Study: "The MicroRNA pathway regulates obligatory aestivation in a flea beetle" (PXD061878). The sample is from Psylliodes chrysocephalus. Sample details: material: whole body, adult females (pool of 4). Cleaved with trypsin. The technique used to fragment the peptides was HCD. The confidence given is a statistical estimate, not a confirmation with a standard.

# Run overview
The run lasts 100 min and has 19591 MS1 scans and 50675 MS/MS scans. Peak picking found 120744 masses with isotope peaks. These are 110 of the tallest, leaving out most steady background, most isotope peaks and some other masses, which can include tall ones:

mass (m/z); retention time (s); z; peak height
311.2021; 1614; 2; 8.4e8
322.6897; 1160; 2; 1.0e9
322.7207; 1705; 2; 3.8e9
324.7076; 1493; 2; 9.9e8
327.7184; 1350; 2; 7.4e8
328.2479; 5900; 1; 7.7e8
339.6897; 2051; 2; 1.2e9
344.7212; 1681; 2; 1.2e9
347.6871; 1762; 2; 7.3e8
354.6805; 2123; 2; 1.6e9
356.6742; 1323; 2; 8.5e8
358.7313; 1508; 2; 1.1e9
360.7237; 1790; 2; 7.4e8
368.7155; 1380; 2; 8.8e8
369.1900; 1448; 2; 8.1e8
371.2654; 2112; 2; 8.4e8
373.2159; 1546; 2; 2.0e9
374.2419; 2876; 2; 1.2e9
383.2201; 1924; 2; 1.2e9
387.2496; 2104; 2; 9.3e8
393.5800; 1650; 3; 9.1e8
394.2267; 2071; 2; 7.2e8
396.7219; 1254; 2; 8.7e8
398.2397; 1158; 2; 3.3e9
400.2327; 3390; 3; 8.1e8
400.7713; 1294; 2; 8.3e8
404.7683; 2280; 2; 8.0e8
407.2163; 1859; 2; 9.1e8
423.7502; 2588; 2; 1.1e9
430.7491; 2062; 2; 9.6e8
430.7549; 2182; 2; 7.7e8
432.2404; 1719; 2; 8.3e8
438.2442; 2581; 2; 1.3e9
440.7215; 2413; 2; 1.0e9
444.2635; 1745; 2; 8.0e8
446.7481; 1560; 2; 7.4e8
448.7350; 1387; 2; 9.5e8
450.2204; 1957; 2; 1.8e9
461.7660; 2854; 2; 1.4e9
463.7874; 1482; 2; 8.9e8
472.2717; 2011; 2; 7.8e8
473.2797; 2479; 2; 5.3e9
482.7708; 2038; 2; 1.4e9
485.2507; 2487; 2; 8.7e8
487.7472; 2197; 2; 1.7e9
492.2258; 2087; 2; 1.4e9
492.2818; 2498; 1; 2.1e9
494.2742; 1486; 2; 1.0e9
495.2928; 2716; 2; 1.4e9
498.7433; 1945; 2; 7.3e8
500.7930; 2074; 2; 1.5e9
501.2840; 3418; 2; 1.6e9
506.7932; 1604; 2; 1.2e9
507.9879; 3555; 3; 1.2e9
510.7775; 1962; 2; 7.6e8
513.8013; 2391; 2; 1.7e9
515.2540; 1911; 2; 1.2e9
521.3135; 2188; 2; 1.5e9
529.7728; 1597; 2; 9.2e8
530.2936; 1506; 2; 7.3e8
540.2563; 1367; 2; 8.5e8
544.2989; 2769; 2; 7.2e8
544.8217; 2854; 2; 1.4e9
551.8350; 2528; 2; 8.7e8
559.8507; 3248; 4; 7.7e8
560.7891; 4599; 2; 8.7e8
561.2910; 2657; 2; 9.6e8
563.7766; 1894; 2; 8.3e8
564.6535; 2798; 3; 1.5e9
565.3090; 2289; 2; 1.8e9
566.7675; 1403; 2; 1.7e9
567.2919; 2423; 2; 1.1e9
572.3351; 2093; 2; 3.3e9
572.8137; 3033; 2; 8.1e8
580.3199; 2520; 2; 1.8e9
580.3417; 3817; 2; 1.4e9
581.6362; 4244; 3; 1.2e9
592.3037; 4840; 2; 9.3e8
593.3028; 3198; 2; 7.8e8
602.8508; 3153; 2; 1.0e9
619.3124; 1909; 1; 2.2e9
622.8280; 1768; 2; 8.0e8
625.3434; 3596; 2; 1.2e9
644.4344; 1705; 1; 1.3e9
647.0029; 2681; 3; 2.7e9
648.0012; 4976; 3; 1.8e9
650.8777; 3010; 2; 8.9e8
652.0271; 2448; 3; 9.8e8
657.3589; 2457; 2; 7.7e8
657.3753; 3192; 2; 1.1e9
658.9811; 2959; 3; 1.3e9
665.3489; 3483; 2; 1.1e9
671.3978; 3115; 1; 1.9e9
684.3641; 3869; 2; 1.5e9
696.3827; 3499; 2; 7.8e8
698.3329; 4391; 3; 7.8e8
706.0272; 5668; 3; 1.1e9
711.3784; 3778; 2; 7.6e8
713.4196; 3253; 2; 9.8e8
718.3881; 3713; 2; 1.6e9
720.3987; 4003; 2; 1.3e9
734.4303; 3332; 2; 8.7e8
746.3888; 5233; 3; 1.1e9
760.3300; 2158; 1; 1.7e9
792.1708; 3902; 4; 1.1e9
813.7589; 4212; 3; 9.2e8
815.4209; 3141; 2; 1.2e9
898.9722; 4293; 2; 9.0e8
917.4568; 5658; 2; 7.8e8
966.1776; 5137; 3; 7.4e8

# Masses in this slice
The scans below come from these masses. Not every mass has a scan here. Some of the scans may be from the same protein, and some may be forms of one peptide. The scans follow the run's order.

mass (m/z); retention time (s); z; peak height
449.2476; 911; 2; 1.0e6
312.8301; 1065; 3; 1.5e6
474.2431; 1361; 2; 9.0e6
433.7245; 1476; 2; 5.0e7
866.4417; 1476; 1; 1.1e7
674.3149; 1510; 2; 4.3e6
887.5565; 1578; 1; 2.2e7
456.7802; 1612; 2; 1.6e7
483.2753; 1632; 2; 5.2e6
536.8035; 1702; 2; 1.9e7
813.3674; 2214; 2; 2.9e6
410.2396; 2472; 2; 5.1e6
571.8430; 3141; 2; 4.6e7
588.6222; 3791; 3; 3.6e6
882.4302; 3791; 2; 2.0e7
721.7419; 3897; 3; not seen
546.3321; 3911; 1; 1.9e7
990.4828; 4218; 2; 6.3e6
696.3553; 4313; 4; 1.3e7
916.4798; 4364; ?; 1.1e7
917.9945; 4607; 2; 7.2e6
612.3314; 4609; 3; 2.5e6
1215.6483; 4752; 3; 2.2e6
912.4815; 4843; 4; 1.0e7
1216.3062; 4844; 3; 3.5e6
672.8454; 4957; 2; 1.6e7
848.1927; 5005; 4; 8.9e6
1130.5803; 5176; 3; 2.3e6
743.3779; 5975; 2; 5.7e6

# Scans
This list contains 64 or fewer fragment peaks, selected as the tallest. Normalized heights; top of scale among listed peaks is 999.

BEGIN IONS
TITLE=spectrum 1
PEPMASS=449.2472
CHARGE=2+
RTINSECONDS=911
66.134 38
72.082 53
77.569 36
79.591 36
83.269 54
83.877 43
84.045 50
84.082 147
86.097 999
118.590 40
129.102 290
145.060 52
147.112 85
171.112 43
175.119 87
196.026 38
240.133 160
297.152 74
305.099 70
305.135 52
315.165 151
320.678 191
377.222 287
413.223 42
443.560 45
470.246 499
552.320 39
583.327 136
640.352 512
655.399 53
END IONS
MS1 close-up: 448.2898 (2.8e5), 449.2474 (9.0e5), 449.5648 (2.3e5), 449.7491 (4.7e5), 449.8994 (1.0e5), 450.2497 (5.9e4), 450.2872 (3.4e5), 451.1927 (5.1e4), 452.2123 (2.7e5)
Putative peptide: GSIGIGHTR
Match confidence: 0.90
Other contenders: none close
What each peak is: 175.119 [y1], 413.223 [y3], 470.246 [y4], 583.327 [y5], 640.352 [y6], 320.678 [y6(2+)], 377.222 [y7(2+)], 145.060 [b2], 315.165 [b4], 240.133 [b3-H2O], 297.152 [b4-H2O], 171.112 [internal IG], 86.097 [imm L/I]

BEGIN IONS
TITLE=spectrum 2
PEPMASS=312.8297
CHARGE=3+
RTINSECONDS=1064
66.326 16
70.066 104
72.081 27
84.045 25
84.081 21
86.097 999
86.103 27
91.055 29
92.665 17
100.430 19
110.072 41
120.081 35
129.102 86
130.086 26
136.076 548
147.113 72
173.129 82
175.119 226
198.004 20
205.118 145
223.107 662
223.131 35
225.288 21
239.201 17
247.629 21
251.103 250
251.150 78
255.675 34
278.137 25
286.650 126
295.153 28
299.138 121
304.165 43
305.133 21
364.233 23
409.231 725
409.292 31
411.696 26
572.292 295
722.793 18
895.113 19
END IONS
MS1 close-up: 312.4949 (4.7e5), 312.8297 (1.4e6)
Putative peptide: LSYYPHR at M+1
Match confidence: 0.90
Other contenders: none close
What each peak is: 175.119 [y1], 409.231 [y3], 205.118 [y3(2+)], 572.292 [y4], 286.650 [y4(2+)], 411.696 [y6(2+)], 295.153 [y2-NH3], 278.137 [y4-NH3(2+)], 173.129 [a2], 223.107 [internal SY-CO], 251.103 [internal SY], 70.066 [imm P], 86.097 [imm L/I], 110.072 [imm H], 136.076 [imm Y]

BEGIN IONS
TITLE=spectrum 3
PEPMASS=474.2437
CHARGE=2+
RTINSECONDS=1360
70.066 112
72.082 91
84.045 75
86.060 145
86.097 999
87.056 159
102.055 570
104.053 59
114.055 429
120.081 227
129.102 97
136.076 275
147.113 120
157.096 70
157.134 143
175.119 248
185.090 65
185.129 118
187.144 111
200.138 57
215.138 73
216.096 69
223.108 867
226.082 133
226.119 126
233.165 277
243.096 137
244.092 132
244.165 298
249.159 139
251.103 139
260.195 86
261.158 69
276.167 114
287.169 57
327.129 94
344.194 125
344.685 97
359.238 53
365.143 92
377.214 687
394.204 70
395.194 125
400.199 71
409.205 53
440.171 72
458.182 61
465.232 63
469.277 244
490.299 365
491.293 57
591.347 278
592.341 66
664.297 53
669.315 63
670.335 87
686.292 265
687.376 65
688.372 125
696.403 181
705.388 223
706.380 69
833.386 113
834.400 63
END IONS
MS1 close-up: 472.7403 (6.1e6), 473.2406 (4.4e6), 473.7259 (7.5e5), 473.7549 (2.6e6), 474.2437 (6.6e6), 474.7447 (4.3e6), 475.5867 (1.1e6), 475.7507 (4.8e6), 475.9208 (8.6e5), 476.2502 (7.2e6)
Putative peptide: [Acetyl]-AENTITTR
Match confidence: 0.99
Other contenders: none close
What each peak is: 175.119 [y1], 276.167 [y2], 377.214 [y3], 490.299 [y4], 591.347 [y5], 705.388 [y6], 114.055 [b1], 243.096 [b2], 287.169 [y5-H2O(2+)], 687.376 [y6-H2O], 344.194 [y6-H2O(2+)], 344.685 [y6-NH3(2+)], 409.205 [y7-NH3(2+)], 86.060 [a1], 84.045 [imm E-H2O], 86.097 [imm L/I], 87.056 [imm N], 102.055 [imm E]

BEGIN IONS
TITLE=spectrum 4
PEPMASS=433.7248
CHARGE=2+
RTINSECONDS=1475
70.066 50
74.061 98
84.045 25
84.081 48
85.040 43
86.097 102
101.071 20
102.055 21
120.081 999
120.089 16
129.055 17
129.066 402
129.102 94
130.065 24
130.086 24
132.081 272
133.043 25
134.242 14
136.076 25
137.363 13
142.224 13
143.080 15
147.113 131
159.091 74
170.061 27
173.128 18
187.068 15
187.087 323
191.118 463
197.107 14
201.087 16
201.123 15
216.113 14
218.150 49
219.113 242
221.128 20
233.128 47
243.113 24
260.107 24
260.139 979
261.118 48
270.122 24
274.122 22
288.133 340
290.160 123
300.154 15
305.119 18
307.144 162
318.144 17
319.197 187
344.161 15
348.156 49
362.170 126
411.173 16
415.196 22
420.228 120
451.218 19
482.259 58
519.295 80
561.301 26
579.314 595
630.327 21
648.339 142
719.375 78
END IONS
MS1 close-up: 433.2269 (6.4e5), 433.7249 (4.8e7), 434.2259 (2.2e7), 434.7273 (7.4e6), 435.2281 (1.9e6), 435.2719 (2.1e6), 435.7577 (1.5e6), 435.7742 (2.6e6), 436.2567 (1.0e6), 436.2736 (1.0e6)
Putative peptide: FAEVLC[Carbamidomethyl]K
Match confidence: 0.99
Other contenders: none close
What each peak is: 147.113 [y1], 307.144 [y2], 420.228 [y3], 519.295 [y4], 648.339 [y5], 719.375 [y6], 219.113 [b2], 348.156 [b3], 129.102 [y1-H2O], 130.086 [y1-NH3], 630.327 [y5-H2O], 191.118 [a2], 300.154 [internal AEV], 84.045 [imm E-H2O], 84.081 [imm K-NH3], 86.097 [imm L/I], 102.055 [imm E], 120.081 [imm F], 133.043 [imm C(cam)]

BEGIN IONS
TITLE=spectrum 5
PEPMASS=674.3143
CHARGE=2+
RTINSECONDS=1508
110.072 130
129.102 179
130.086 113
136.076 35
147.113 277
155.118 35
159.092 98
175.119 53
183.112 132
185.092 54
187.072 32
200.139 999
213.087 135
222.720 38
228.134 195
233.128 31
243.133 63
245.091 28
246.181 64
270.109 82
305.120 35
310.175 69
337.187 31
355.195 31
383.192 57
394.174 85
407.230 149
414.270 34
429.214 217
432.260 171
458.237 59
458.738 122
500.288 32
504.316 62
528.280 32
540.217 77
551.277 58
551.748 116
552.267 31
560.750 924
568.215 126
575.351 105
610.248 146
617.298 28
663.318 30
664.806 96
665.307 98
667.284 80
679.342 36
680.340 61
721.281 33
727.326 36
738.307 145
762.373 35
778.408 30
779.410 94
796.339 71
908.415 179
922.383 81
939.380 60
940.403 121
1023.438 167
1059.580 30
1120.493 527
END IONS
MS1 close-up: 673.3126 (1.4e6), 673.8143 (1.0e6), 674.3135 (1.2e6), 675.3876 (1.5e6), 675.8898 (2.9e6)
Putative peptide: NLPDGLQTDC[Carbamidomethyl]SK
Match confidence: 0.99
Other contenders: none close
What each peak is: 147.113 [y1], 394.174 [y3], 610.248 [y5], 738.307 [y6], 908.415 [y8], 1023.438 [y9], 1120.493 [y10], 560.750 [y10(2+)], 617.298 [y11(2+)], 228.134 [b2], 129.102 [y1-H2O], 130.086 [y1-NH3], 721.281 [y6-NH3], 551.748 [y10-H2O(2+)], 200.139 [a2], 665.307 [prec-H2O(2+)], 185.092 [internal PD-CO], 213.087 [internal PD], 270.109 [internal PDG], 383.192 [internal LPDG]

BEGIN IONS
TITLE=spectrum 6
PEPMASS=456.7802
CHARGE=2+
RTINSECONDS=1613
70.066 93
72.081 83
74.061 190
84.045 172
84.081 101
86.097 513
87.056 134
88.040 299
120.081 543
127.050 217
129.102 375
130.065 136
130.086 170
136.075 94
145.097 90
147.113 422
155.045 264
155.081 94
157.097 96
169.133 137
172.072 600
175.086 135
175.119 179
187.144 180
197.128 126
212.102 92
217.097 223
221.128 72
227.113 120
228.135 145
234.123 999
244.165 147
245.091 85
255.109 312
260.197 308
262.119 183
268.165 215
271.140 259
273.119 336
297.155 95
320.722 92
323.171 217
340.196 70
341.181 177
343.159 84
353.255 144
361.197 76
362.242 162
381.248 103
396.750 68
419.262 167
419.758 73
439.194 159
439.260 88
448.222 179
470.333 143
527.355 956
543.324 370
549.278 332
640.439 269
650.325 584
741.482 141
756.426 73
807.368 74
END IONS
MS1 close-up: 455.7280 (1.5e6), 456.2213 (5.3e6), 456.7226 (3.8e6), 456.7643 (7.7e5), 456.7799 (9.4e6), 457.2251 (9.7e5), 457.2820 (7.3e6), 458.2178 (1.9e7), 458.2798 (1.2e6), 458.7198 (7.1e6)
Putative peptide: GNTIGPIIK
Match confidence: 0.99
Other contenders: none close
What each peak is: 147.113 [y1], 260.197 [y2], 470.333 [y4], 527.355 [y5], 640.439 [y6], 320.722 [y6(2+)], 741.482 [y7], 172.072 [b2], 273.119 [b3], 129.102 [y1-H2O], 130.086 [y1-NH3], 362.242 [y7-H2O(2+)], 419.262 [y8-H2O(2+)], 419.758 [y8-NH3(2+)], 155.045 [b2-NH3], 255.109 [b3-H2O], 268.165 [internal IGP], 381.248 [internal IGPI], 70.066 [imm P], 74.061 [imm T], 84.081 [imm K-NH3], 86.097 [imm L/I], 87.056 [imm N]

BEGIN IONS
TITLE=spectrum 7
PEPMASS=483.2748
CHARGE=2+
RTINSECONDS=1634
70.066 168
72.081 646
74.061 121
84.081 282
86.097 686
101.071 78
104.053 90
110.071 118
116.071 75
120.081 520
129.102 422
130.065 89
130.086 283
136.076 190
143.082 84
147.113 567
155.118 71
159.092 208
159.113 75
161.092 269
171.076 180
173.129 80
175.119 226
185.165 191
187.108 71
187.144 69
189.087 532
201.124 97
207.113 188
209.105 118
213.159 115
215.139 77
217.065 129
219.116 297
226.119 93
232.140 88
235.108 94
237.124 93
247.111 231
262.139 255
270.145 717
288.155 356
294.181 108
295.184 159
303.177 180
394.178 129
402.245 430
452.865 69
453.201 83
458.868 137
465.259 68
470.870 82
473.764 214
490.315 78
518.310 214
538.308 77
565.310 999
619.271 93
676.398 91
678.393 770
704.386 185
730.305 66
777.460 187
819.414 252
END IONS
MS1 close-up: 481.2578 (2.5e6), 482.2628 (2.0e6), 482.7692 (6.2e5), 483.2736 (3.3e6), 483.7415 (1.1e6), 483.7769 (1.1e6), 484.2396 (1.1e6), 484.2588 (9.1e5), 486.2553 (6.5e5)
Putative peptide: TSVLYVAGR
Match confidence: 0.99
Other contenders: none close
What each peak is: 175.119 [y1], 232.140 [y2], 303.177 [y3], 402.245 [y4], 565.310 [y5], 678.393 [y6], 777.460 [y7], 189.087 [b2], 288.155 [b3], 171.076 [b2-H2O], 270.145 [b3-H2O], 74.061 [a1], 161.092 [a2], 159.113 [internal SV-CO], 185.165 [internal VL-CO], 187.108 [internal SV], 213.159 [internal VL], 72.081 [imm V], 86.097 [imm L/I], 136.076 [imm Y]

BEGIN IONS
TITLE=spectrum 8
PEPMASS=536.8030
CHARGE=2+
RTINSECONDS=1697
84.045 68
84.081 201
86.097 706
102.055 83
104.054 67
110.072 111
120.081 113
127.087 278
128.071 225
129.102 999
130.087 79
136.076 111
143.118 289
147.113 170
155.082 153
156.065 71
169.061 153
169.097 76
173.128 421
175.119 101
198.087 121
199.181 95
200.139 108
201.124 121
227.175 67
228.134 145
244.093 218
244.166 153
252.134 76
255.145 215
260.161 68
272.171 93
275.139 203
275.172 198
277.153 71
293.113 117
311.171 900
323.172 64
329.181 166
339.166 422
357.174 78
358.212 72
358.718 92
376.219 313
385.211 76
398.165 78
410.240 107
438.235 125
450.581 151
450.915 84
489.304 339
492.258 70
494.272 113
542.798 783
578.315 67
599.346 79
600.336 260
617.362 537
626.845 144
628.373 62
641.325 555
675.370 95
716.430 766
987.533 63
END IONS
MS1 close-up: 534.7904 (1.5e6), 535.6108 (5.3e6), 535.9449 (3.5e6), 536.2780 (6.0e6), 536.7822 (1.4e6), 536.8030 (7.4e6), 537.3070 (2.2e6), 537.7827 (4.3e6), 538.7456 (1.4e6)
Putative peptide: EGGIVQLTGAK
Match confidence: 0.99
Other contenders: none close
What each peak is: 147.113 [y1], 275.172 [y3], 376.219 [y4], 489.304 [y5], 617.362 [y6], 716.430 [y7], 358.718 [y7(2+)], 244.093 [b3], 357.174 [b4], 129.102 [y1-H2O], 130.087 [y1-NH3], 200.139 [y2-H2O], 201.124 [y2-NH3], 358.212 [y4-H2O], 599.346 [y6-H2O], 600.336 [y6-NH3], 169.061 [b2-H2O], 339.166 [b4-H2O], 438.235 [b5-H2O], 102.055 [a1], 329.181 [a4], 228.134 [internal GGI], 84.045 [imm E-H2O], 84.081 [imm K-NH3], 86.097 [imm L/I]

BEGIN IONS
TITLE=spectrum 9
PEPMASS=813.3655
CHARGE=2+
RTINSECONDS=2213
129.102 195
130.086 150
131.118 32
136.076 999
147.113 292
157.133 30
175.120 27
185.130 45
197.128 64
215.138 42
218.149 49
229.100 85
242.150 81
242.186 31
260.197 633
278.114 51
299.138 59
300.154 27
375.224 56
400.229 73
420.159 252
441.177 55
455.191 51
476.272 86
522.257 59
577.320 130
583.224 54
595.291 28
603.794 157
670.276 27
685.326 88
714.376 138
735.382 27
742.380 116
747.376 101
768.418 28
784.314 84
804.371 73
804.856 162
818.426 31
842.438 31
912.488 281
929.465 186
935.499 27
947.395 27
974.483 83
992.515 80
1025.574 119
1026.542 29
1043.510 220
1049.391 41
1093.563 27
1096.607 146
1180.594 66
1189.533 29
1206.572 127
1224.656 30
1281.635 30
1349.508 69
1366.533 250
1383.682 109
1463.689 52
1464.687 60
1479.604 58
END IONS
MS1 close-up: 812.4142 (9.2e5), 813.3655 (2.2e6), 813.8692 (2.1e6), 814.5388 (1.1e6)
Putative peptide: C[Pyro-carbamidomethyl]IYYNSQHTTDIK
Match confidence: 0.75
Other contenders: anything else [0.25]
What each peak is: 147.113 [y1], 260.197 [y2], 375.224 [y3], 476.272 [y4], 577.320 [y5], 714.376 [y6], 842.438 [y7], 929.465 [y8], 1043.510 [y9], 522.257 [y9(2+)], 1206.572 [y10], 603.794 [y10(2+)], 685.326 [y11(2+)], 420.159 [b3], 583.224 [b4], 1366.533 [b11], 1479.604 [b12], 129.102 [y1-H2O], 130.086 [y1-NH3], 242.186 [y2-H2O], 1189.533 [y10-NH3], 1464.687 [y12-H2O], 1349.508 [b11-NH3], 229.100 [a2], 804.371 [prec-H2O(2+)], 804.856 [prec-NH3(2+)], 278.114 [internal YN], 441.177 [internal YYN], 455.191 [internal HTTD], 136.076 [imm Y]

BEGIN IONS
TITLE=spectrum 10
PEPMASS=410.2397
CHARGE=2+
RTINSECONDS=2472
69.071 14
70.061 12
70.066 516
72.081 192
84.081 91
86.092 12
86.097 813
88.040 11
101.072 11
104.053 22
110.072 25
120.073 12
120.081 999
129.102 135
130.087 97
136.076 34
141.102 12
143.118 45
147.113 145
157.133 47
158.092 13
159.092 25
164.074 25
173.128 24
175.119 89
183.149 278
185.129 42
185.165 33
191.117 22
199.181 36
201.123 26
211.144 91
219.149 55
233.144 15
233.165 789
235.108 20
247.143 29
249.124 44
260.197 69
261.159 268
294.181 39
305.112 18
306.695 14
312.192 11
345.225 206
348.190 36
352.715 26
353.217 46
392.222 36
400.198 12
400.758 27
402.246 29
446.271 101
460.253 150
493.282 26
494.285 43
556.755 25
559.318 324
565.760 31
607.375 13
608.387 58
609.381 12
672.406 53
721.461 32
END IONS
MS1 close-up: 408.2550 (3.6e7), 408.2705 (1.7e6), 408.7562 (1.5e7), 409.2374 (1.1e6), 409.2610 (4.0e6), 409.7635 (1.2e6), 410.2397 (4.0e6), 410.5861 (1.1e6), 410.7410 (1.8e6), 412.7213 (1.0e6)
Putative peptide: FLVDGLR
Match confidence: 0.80
Other contenders: anything else [0.20]
What each peak is: 175.119 [y1], 345.225 [y3], 460.253 [y4], 559.318 [y5], 672.406 [y6], 261.159 [b2], 158.092 [y1-NH3], 233.165 [a2], 72.081 [imm V], 86.097 [imm L/I], 88.040 [imm D], 120.081 [imm F]

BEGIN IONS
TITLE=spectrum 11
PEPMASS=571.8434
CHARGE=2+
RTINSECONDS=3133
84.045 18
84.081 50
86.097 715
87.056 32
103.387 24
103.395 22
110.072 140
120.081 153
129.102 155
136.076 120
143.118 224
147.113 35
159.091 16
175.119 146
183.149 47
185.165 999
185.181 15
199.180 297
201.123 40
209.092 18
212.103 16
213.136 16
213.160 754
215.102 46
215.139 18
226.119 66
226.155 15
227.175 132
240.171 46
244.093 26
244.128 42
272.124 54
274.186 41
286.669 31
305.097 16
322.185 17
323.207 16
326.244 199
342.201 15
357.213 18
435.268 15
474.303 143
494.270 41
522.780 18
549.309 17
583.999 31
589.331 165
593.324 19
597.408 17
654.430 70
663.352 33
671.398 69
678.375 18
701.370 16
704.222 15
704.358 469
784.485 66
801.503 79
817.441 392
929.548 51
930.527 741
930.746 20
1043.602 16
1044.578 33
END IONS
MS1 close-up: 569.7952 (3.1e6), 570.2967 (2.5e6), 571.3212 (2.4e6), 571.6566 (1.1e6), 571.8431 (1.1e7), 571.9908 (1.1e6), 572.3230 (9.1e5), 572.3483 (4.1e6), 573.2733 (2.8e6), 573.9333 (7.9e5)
Putative peptide: VILIDDSIVR
Match confidence: 0.99
Other contenders: none close
What each peak is: 175.119 [y1], 274.186 [y2], 474.303 [y4], 589.331 [y5], 704.358 [y6], 817.441 [y7], 930.527 [y8], 1043.602 [y9], 213.160 [b2], 326.244 [b3], 185.165 [a2], 199.180 [internal IL-CO], 201.123 [internal SI], 227.175 [internal IL], 342.201 [internal LID], 86.097 [imm L/I]

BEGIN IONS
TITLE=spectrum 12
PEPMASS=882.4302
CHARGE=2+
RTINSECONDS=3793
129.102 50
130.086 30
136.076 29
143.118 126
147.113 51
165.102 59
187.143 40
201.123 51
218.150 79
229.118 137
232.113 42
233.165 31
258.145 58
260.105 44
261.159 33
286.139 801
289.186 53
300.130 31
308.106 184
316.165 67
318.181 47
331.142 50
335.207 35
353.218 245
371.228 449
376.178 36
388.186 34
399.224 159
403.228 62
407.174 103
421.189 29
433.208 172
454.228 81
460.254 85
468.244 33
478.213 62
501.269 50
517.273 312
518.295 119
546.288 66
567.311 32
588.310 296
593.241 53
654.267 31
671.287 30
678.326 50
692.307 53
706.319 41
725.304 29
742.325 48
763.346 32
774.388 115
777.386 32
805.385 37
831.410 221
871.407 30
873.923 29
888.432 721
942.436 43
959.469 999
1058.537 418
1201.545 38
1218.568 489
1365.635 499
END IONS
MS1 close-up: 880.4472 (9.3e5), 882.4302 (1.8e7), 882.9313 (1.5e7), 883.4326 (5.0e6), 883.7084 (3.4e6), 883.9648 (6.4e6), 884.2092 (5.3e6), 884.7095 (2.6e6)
Putative peptide: LDGIFC[Carbamidomethyl]VAGGWAGGNAAK
Match confidence: 0.99
Other contenders: none close
What each peak is: 147.113 [y1], 218.150 [y2], 289.186 [y3], 403.228 [y4], 460.254 [y5], 517.273 [y6], 588.310 [y7], 774.388 [y8], 831.410 [y9], 888.432 [y10], 959.469 [y11], 1058.537 [y12], 1218.568 [y13], 1365.635 [y14], 229.118 [b2], 286.139 [b3], 399.224 [b4], 546.288 [b5], 706.319 [b6], 805.385 [b7], 129.102 [y1-H2O], 130.086 [y1-NH3], 871.407 [y10-NH3], 942.436 [y11-NH3], 1201.545 [y13-NH3], 201.123 [a2], 258.145 [a3], 371.228 [a4], 518.295 [a5], 678.326 [a6], 873.923 [prec-NH3(2+)], 232.113 [internal C[Carbamidomethyl]V-CO], 233.165 [internal IF-CO], 260.105 [internal C[Carbamidomethyl]V], 261.159 [internal IF], 300.130 [internal AGGN], 308.106 [internal FC[Carbamidomethyl]], 318.181 [internal GIF], 331.142 [internal C[Carbamidomethyl]VA], 407.174 [internal FC[Carbamidomethyl]V], 421.189 [internal IFC[Carbamidomethyl]], 433.208 [internal DGIF], 478.213 [internal GIFC[Carbamidomethyl]]

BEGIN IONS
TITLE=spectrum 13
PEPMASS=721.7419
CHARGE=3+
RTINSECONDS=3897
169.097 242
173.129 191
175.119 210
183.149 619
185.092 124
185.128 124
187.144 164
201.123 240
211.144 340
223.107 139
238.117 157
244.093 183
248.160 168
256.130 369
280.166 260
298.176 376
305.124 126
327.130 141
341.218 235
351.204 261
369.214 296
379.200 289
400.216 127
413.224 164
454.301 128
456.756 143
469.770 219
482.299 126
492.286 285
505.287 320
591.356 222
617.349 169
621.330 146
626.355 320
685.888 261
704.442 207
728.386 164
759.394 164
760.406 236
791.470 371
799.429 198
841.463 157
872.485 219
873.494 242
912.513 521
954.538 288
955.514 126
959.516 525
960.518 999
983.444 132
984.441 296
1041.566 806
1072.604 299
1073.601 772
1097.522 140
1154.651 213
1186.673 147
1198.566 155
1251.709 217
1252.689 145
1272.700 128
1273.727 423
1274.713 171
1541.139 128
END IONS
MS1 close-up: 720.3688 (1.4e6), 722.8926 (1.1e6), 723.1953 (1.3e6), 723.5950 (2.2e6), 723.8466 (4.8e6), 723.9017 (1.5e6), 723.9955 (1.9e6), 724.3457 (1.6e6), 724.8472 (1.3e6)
Putative peptide: IKHFMALAPLSYSLVIMTK
Match confidence: 0.99
Other contenders: none close
What each peak is: 248.160 [y2], 379.200 [y3], 492.286 [y4], 591.356 [y5], 704.442 [y6], 791.470 [y7], 954.538 [y8], 1041.566 [y9], 1154.651 [y10], 1251.709 [y11], 626.355 [y11(2+)], 728.386 [b6], 841.463 [b7], 912.513 [b8], 456.756 [b8(2+)], 505.287 [b9(2+)], 617.349 [y11-H2O(2+)], 280.166 [internal PLS-H2O], 298.176 [internal PLS], 369.214 [internal APLS]

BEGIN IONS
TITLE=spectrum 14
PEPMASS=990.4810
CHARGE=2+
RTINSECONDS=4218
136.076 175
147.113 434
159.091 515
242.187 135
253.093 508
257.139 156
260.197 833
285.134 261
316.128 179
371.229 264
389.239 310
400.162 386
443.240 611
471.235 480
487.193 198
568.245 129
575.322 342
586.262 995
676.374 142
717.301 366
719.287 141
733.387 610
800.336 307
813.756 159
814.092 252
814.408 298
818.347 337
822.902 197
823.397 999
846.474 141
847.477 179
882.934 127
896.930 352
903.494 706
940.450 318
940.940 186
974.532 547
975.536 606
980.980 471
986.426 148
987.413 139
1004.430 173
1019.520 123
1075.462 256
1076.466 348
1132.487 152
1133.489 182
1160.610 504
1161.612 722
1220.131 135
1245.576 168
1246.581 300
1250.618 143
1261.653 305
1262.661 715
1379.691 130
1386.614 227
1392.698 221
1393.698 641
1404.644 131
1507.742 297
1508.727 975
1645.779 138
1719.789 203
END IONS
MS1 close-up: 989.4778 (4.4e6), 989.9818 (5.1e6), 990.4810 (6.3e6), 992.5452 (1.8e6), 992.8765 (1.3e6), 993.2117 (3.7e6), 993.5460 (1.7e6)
Putative peptide: VSFHDMTWAGLGTWELK at M+2
Match confidence: 0.99
Other contenders: none close
What each peak is: 147.113 [y1], 260.197 [y2], 389.239 [y3], 575.322 [y4], 733.387 [y6], 846.474 [y7], 903.494 [y8], 974.532 [y9], 1160.610 [y10], 1261.653 [y11], 1392.698 [y12], 822.902 [y14(2+)], 471.235 [b4], 586.262 [b5], 717.301 [b6], 818.347 [b7], 1004.430 [b8], 1075.462 [b9], 1132.487 [b10], 1245.576 [b11], 242.187 [y2-H2O], 371.229 [y3-H2O], 800.336 [b7-H2O], 986.426 [b8-H2O], 443.240 [a4], 253.093 [internal HD], 257.139 [internal FH-CO], 285.134 [internal FH], 316.128 [internal WE], 400.162 [internal FHD], 487.193 [internal SFHD], 159.091 [imm W], 823.397 [y14(2+) isotope], 847.477 [y7 isotope], 975.536 [y9 isotope], 1076.466 [b9 isotope], 1133.489 [b10 isotope], 1161.612 [y10 isotope], 1246.581 [b11 isotope], 1262.661 [y11 isotope], 1393.698 [y12 isotope]

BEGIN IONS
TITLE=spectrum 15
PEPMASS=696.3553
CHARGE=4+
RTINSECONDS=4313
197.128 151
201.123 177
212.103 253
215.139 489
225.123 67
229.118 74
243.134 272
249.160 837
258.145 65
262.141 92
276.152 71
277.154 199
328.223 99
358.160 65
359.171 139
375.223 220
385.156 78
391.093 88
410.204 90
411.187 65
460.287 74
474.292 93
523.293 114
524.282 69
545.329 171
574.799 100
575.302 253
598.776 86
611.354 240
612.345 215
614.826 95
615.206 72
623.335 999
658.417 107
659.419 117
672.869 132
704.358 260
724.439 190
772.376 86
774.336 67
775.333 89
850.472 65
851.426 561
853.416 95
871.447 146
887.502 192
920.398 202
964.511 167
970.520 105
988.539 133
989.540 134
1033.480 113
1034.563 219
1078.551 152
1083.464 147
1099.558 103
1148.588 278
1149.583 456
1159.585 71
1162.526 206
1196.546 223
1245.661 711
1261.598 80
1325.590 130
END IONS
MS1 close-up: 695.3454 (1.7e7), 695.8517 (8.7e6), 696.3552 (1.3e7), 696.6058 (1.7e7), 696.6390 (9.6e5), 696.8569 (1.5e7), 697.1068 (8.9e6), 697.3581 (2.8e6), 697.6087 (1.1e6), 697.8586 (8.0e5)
Putative peptide: IYGDFKELDDIEVPNFYIHVVEK
Match confidence: 0.99
Other contenders: none close
What each peak is: 276.152 [y2], 375.223 [y3], 474.292 [y4], 611.354 [y5], 724.439 [y6], 887.502 [y7], 1034.563 [y8], 1245.661 [y10], 623.335 [y10(2+)], 672.869 [y11(2+)], 277.154 [b2], 853.416 [b7], 1196.546 [b10], 598.776 [b10(2+)], 258.145 [y2-H2O], 614.826 [y10-NH3(2+)], 249.160 [a2], 197.128 [internal VP], 201.123 [internal LD-CO], 212.103 [internal PN], 215.139 [internal EL-CO], 225.123 [internal EL-H2O], 229.118 [internal LD], 243.134 [internal EL], 358.160 [internal ELD], 359.171 [internal PNF], 772.376 [internal PNFYIH]

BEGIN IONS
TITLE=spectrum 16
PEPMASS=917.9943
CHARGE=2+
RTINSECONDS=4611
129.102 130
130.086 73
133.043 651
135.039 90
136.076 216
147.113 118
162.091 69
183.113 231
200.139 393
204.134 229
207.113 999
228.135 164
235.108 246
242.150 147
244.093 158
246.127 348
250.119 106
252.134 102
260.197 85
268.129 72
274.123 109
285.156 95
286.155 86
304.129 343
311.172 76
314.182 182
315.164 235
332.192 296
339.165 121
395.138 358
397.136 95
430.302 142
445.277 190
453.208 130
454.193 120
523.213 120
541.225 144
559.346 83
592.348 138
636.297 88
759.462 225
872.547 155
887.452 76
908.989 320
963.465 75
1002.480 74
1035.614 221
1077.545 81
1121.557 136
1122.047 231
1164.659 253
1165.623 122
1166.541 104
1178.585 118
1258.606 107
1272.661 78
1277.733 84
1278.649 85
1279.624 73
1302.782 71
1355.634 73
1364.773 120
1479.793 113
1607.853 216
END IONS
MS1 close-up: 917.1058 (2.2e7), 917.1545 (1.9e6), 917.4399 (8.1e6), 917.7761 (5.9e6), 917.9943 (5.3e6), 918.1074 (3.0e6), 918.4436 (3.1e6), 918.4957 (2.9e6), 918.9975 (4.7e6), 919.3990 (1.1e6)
Putative peptide: QVGADSLEYLSLEGLIK
Match confidence: 0.99
Other contenders: none close
What each peak is: 147.113 [y1], 260.197 [y2], 430.302 [y4], 559.346 [y5], 759.462 [y7], 872.547 [y8], 1035.614 [y9], 1164.659 [y10], 1277.733 [y11], 1364.773 [y12], 1479.793 [y13], 1607.853 [y15], 228.135 [b2], 285.156 [b3], 129.102 [y1-H2O], 130.086 [y1-NH3], 268.129 [b3-NH3], 339.165 [b4-NH3], 453.208 [b5-H2O], 454.193 [b5-NH3], 541.225 [b6-NH3], 200.139 [a2], 908.989 [prec-H2O(2+)], 244.093 [internal GAD], 136.076 [imm Y]

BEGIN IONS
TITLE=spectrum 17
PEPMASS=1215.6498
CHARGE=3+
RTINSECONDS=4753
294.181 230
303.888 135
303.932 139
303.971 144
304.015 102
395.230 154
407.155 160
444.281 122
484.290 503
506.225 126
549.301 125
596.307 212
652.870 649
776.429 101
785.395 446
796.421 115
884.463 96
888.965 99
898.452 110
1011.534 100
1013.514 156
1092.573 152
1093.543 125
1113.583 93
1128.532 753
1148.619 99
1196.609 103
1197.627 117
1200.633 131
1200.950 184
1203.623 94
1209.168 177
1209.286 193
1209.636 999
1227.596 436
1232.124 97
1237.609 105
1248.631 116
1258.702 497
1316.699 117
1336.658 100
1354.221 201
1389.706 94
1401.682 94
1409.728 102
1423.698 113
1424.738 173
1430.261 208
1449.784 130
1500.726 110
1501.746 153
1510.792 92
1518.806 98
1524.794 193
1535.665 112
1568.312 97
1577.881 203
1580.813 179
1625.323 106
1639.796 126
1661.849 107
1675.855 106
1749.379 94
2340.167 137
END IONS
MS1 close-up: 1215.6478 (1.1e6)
Putative peptide: VRIDWDVEDVPVTVNGLGFIDRPLAATVSNTFK at M+1
Match confidence: 0.95
Other contenders: none close
What each peak is: 294.181 [y2], 395.230 [y3], 596.307 [y5], 796.421 [y7], 1148.619 [y11], 652.870 [y12(2+)], 1209.168 [y23(2+)], 1258.702 [y24(2+)], 1430.261 [y27(2+)], 1580.813 [y29(2+)], 484.290 [b4], 785.395 [b6], 884.463 [b7], 1013.514 [b8], 1128.532 [b9], 1227.596 [b10], 1423.698 [b12], 1524.794 [b13], 2340.167 [b21], 1248.631 [b22(2+)], 1424.738 [b26(2+)], 1568.312 [b29(2+)], 1625.323 [b30(2+)], 1675.855 [b31(2+)], 1749.379 [b32(2+)], 1200.633 [y23-NH3(2+)], 888.965 [b16-H2O(2+)], 1209.286 [prec-H2O(3+)], 1209.636 [prec-NH3(3+)]

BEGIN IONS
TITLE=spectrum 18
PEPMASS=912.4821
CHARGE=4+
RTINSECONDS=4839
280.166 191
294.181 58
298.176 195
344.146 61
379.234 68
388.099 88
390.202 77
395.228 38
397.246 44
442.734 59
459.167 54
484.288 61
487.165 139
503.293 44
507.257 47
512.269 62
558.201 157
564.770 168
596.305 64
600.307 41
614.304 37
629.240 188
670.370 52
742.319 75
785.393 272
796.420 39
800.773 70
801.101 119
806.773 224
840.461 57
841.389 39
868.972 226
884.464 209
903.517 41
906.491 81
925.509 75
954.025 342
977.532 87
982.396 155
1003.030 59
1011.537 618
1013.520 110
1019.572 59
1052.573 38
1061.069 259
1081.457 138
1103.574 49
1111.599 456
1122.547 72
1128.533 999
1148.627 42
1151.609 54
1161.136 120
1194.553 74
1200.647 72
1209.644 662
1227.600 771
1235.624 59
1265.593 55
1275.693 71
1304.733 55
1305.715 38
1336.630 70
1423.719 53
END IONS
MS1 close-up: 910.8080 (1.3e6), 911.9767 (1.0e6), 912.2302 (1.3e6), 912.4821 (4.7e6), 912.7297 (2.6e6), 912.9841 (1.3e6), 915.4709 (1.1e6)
Putative peptide: VRIDWDVEDVPVTVN[Deamidated]GLGFIDRPLAATVSNTFK at M+2
Match confidence: 0.90
Other contenders: none close
What each peak is: 294.181 [y2], 395.228 [y3], 596.305 [y5], 796.420 [y7], 1148.627 [y11], 1304.733 [y12], 840.461 [y15(2+)], 868.972 [y16(2+)], 925.509 [y17(2+)], 954.025 [y18(2+)], 1011.537 [y19(2+)], 1061.069 [y20(2+)], 1111.599 [y21(2+)], 1161.136 [y22(2+)], 1209.644 [y23(2+)], 806.773 [y23(3+)], 484.288 [b4], 670.370 [b5], 785.393 [b6], 884.464 [b7], 442.734 [b7(2+)], 507.257 [b8(2+)], 1128.533 [b9], 564.770 [b9(2+)], 1227.600 [b10], 614.304 [b10(2+)], 1423.719 [b12], 390.202 [y7-NH3(2+)], 1003.030 [y19-NH3(2+)], 1200.647 [y23-H2O(2+)], 280.166 [internal PVT-H2O], 298.176 [internal PVT], 344.146 [internal DVE], 397.246 [internal VPVT], 512.269 [internal PVTVN[Deamidated]]

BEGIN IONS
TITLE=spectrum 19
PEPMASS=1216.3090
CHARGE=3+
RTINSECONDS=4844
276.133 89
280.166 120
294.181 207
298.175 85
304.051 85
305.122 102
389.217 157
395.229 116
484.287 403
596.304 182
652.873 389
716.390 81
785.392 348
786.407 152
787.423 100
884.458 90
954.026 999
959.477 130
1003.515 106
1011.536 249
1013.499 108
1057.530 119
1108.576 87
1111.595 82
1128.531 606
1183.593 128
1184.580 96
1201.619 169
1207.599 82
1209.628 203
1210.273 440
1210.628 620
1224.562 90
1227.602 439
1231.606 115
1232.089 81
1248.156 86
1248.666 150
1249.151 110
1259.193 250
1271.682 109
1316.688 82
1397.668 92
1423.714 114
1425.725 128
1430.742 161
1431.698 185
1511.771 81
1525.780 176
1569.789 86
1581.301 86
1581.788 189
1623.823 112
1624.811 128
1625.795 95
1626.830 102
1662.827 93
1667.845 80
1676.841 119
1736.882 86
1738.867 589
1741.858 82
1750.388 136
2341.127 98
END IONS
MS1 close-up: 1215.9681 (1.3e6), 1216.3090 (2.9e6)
Putative peptide: VRIDWDVEDVPVTVN[Deamidated]GLGFIDRPLAATVSNTFK at M+2
Match confidence: 0.90
Other contenders: none close
What each peak is: 294.181 [y2], 395.229 [y3], 596.304 [y5], 652.873 [y12(2+)], 954.026 [y18(2+)], 1011.536 [y19(2+)], 1111.595 [y21(2+)], 1259.193 [y24(2+)], 1316.688 [y25(2+)], 1430.742 [y27(2+)], 1581.301 [y29(2+)], 484.287 [b4], 785.392 [b6], 884.458 [b7], 1013.499 [b8], 1128.531 [b9], 1227.602 [b10], 1423.714 [b12], 1623.823 [b14], 1738.867 [b15], 2341.127 [b21], 1249.151 [b22(2+)], 1667.845 [b31-NH3(2+)], 1209.628 [prec-H2O(3+)], 280.166 [internal PVT-H2O], 298.175 [internal PVT]

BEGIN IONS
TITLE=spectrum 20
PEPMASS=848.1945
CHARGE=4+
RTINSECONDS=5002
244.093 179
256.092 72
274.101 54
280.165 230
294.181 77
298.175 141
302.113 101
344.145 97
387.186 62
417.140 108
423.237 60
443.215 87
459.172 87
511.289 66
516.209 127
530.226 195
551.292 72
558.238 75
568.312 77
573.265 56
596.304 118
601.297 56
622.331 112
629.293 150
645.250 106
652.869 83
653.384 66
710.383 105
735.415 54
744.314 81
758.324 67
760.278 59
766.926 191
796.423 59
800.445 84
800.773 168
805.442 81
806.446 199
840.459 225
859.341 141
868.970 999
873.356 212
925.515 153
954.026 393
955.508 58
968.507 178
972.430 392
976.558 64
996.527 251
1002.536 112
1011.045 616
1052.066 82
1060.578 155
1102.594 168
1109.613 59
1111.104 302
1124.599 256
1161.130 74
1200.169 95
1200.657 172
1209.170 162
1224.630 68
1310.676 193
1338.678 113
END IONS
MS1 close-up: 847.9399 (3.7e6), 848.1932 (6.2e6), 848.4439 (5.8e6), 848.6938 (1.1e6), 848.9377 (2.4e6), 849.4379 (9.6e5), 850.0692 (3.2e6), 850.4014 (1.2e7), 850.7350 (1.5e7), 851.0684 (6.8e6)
Putative peptide: IDWDVEDVPVTVNGLGFIDRPLAATVSNTFK at M+1
Match confidence: 0.99
Other contenders: none close
What each peak is: 294.181 [y2], 596.304 [y5], 796.423 [y7], 652.869 [y12(2+)], 710.383 [y13(2+)], 766.926 [y14(2+)], 840.459 [y15(2+)], 868.970 [y16(2+)], 925.515 [y17(2+)], 954.026 [y18(2+)], 1011.045 [y19(2+)], 1060.578 [y20(2+)], 1111.104 [y21(2+)], 1209.170 [y23(2+)], 806.446 [y23(3+)], 530.226 [b4], 629.293 [b5], 873.356 [b7], 972.430 [b8], 1002.536 [y19-NH3(2+)], 1052.066 [y20-NH3(2+)], 1102.594 [y21-NH3(2+)], 1200.169 [y23-H2O(2+)], 1200.657 [y23-NH3(2+)], 1338.678 [b25-H2O(2+)], 601.297 [a5], 280.165 [internal PVT-H2O], 298.175 [internal PVT], 302.113 [internal DW], 344.145 [internal DVE], 417.140 [internal DWD], 443.215 [internal VEDV], 459.172 [internal DVED], 511.289 [internal PVTVN], 516.209 [internal DWDV], 568.312 [internal PVTVNG]

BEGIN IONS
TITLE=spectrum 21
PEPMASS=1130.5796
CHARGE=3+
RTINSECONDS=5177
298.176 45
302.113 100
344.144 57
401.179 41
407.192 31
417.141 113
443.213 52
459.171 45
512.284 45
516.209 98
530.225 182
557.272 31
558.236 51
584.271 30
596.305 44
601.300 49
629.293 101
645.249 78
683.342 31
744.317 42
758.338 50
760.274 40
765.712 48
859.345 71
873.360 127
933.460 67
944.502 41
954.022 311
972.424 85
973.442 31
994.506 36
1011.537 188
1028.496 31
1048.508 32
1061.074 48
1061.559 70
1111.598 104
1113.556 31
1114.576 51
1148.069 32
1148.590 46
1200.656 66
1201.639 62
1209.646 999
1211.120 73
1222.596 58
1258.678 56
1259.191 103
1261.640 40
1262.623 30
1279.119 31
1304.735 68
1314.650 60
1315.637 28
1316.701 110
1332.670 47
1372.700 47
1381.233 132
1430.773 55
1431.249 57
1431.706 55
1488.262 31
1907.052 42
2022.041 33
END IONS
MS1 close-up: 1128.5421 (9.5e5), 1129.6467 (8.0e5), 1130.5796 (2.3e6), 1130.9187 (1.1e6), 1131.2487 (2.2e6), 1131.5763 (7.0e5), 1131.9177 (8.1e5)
Putative peptide: IDWDVEDVPVTVN[Deamidated]GLGFIDRPLAATVSNTFK
Match confidence: 0.90
Other contenders: none close
What each peak is: 596.305 [y5], 1304.735 [y12], 1907.052 [y18], 954.022 [y18(2+)], 2022.041 [y19], 1011.537 [y19(2+)], 1061.074 [y20(2+)], 1111.598 [y21(2+)], 1209.646 [y23(2+)], 1259.191 [y24(2+)], 1316.701 [y25(2+)], 1381.233 [y26(2+)], 1430.773 [y27(2+)], 1488.262 [y28(2+)], 530.225 [b4], 629.293 [b5], 758.338 [b6], 873.360 [b7], 972.424 [b8], 1200.656 [y23-H2O(2+)], 1372.700 [y26-NH3(2+)], 601.300 [a5], 298.176 [internal PVT], 302.113 [internal DW], 344.144 [internal DVE], 401.179 [internal WDV], 417.141 [internal DWD], 443.213 [internal VEDV], 459.171 [internal DVED], 516.209 [internal DWDV]

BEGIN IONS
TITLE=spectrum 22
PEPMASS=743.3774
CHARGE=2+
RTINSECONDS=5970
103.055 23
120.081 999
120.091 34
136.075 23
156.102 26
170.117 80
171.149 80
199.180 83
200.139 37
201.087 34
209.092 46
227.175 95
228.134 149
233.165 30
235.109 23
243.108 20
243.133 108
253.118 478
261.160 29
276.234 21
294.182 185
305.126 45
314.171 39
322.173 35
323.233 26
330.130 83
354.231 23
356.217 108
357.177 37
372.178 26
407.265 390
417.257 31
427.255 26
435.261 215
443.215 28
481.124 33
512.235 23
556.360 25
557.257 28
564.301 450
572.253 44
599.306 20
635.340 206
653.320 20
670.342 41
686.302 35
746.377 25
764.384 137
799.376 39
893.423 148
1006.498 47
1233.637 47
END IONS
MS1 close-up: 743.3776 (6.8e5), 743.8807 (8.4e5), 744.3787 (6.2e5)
Putative peptide: [Gln->pyro-Glu]-QPLLEAEELNIFS
Match confidence: 0.99
Other contenders: none close
What each peak is: 253.118 [y2], 209.092 [b2], 322.173 [b3], 435.261 [b4], 564.301 [b5], 635.340 [b6], 764.384 [b7], 893.423 [b8], 1006.498 [b9], 1233.637 [b11], 235.109 [y2-H2O], 746.377 [b7-H2O], 294.182 [a3], 407.265 [a4], 199.180 [internal LL-CO], 200.139 [internal LN-CO], 201.087 [internal EA], 227.175 [internal LL], 228.134 [internal LN], 233.165 [internal IF-CO], 243.133 [internal LE], 261.160 [internal IF], 314.171 [internal LEA], 330.130 [internal EAE], 356.217 [internal LLE], 357.177 [internal ELN], 372.178 [internal EEL], 427.255 [internal LLEA], 443.215 [internal LEAE], 120.081 [imm F]

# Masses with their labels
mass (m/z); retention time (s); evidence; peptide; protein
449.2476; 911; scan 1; GSIGIGHTR; Amidophosphoribosyltransferase (A0A9P0G812)
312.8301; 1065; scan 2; LSYYPHR at M+1; Glycine N-methyltransferase (A0A9P0CHV2)
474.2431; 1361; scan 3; [Acetyl]-AENTITTR; Glycine N-methyltransferase (A0A9P0CHV2)
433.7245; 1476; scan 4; FAEVLC[Carbamidomethyl]K; Amidophosphoribosyltransferase (A0A9P0G812)
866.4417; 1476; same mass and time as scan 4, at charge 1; FAEVLC[Carbamidomethyl]K; Amidophosphoribosyltransferase (A0A9P0G812)
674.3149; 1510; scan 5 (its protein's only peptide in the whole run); NLPDGLQTDC[Carbamidomethyl]SK; Uncharacterized protein (A0A9P0GGJ4) (rests on one peptide)
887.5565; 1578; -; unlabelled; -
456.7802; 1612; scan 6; GNTIGPIIK; Amidophosphoribosyltransferase (A0A9P0G812)
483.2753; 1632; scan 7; TSVLYVAGR; Glycine N-methyltransferase (A0A9P0CHV2)
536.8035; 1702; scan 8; EGGIVQLTGAK; Dihydropteridine reductase (A0A9P0GNQ8)
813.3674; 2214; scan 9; C[Pyro-carbamidomethyl]IYYNSQHTTDIK (uncertain); Glycine N-methyltransferase (A0A9P0CHV2), if the peptide is right
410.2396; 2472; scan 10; FLVDGLR (uncertain); inx, if the peptide is right
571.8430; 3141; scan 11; VILIDDSIVR; Amidophosphoribosyltransferase (A0A9P0G812)
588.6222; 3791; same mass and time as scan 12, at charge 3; LDGIFC[Carbamidomethyl]VAGGWAGGNAAK; Dihydropteridine reductase (A0A9P0GNQ8)
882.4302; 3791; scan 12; LDGIFC[Carbamidomethyl]VAGGWAGGNAAK; Dihydropteridine reductase (A0A9P0GNQ8)
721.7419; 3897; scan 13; IKHFMALAPLSYSLVIMTK; Amidophosphoribosyltransferase (A0A9P0G812)
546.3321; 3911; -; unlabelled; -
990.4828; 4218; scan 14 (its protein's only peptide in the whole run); VSFHDMTWAGLGTWELK at M+2; Uncharacterized protein (A0A9P0G904) (rests on one peptide)
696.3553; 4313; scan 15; IYGDFKELDDIEVPNFYIHVVEK; Glycine N-methyltransferase (A0A9P0CHV2)
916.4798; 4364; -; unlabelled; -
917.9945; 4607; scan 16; QVGADSLEYLSLEGLIK; Amidophosphoribosyltransferase (A0A9P0G812)
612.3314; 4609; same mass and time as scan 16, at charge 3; QVGADSLEYLSLEGLIK; Amidophosphoribosyltransferase (A0A9P0G812)
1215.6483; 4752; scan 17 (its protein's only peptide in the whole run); VRIDWDVEDVPVTVNGLGFIDRPLAATVSNTFK at M+1; Uncharacterized protein (A0A9P0G904) (rests on one peptide)
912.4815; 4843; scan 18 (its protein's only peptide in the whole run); VRIDWDVEDVPVTVN[Deamidated]GLGFIDRPLAATVSNTFK at M+2; Uncharacterized protein (A0A9P0G904) (rests on one peptide)
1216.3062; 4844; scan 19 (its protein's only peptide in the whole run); VRIDWDVEDVPVTVN[Deamidated]GLGFIDRPLAATVSNTFK at M+2; Uncharacterized protein (A0A9P0G904) (rests on one peptide)
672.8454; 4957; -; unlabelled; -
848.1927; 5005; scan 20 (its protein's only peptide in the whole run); IDWDVEDVPVTVNGLGFIDRPLAATVSNTFK at M+1; Uncharacterized protein (A0A9P0G904) (rests on one peptide)
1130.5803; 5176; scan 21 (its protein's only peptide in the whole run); IDWDVEDVPVTVN[Deamidated]GLGFIDRPLAATVSNTFK; Uncharacterized protein (A0A9P0G904) (rests on one peptide)
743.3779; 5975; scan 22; [Gln->pyro-Glu]-QPLLEAEELNIFS; inx

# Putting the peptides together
- Scans 1, 4, 6, 11, 13 and 16: 6 peptides of Amidophosphoribosyltransferase (PSYICH_LOCUS7445, A0A9P0G812). These scans cover residues 117-125, 206-224, 378-384, 420-438 and 486-502 of its 541 residues.
- Scans 2, 3, 7 and 15: 4 peptides of Glycine N-methyltransferase (PSYICH_LOCUS432, A0A9P0CHV2). These scans cover residues 2-9, 206-214, 247-253 and 273-295 of its 300 residues. Scan 9 may belong here too.
- Scans 8 and 12: 2 peptides of Dihydropteridine reductase (PSYICH_LOCUS15407, A0A9P0GNQ8). These scans cover residues 74-91 and 121-131 of its 2079 residues.
- Scans 14, 17, 18, 19, 20 and 21: 3 peptides of Uncharacterized protein (PSYICH_LOCUS2965, A0A9P0G904). These scans cover residues 71-87 and 162-194 of its 241 residues.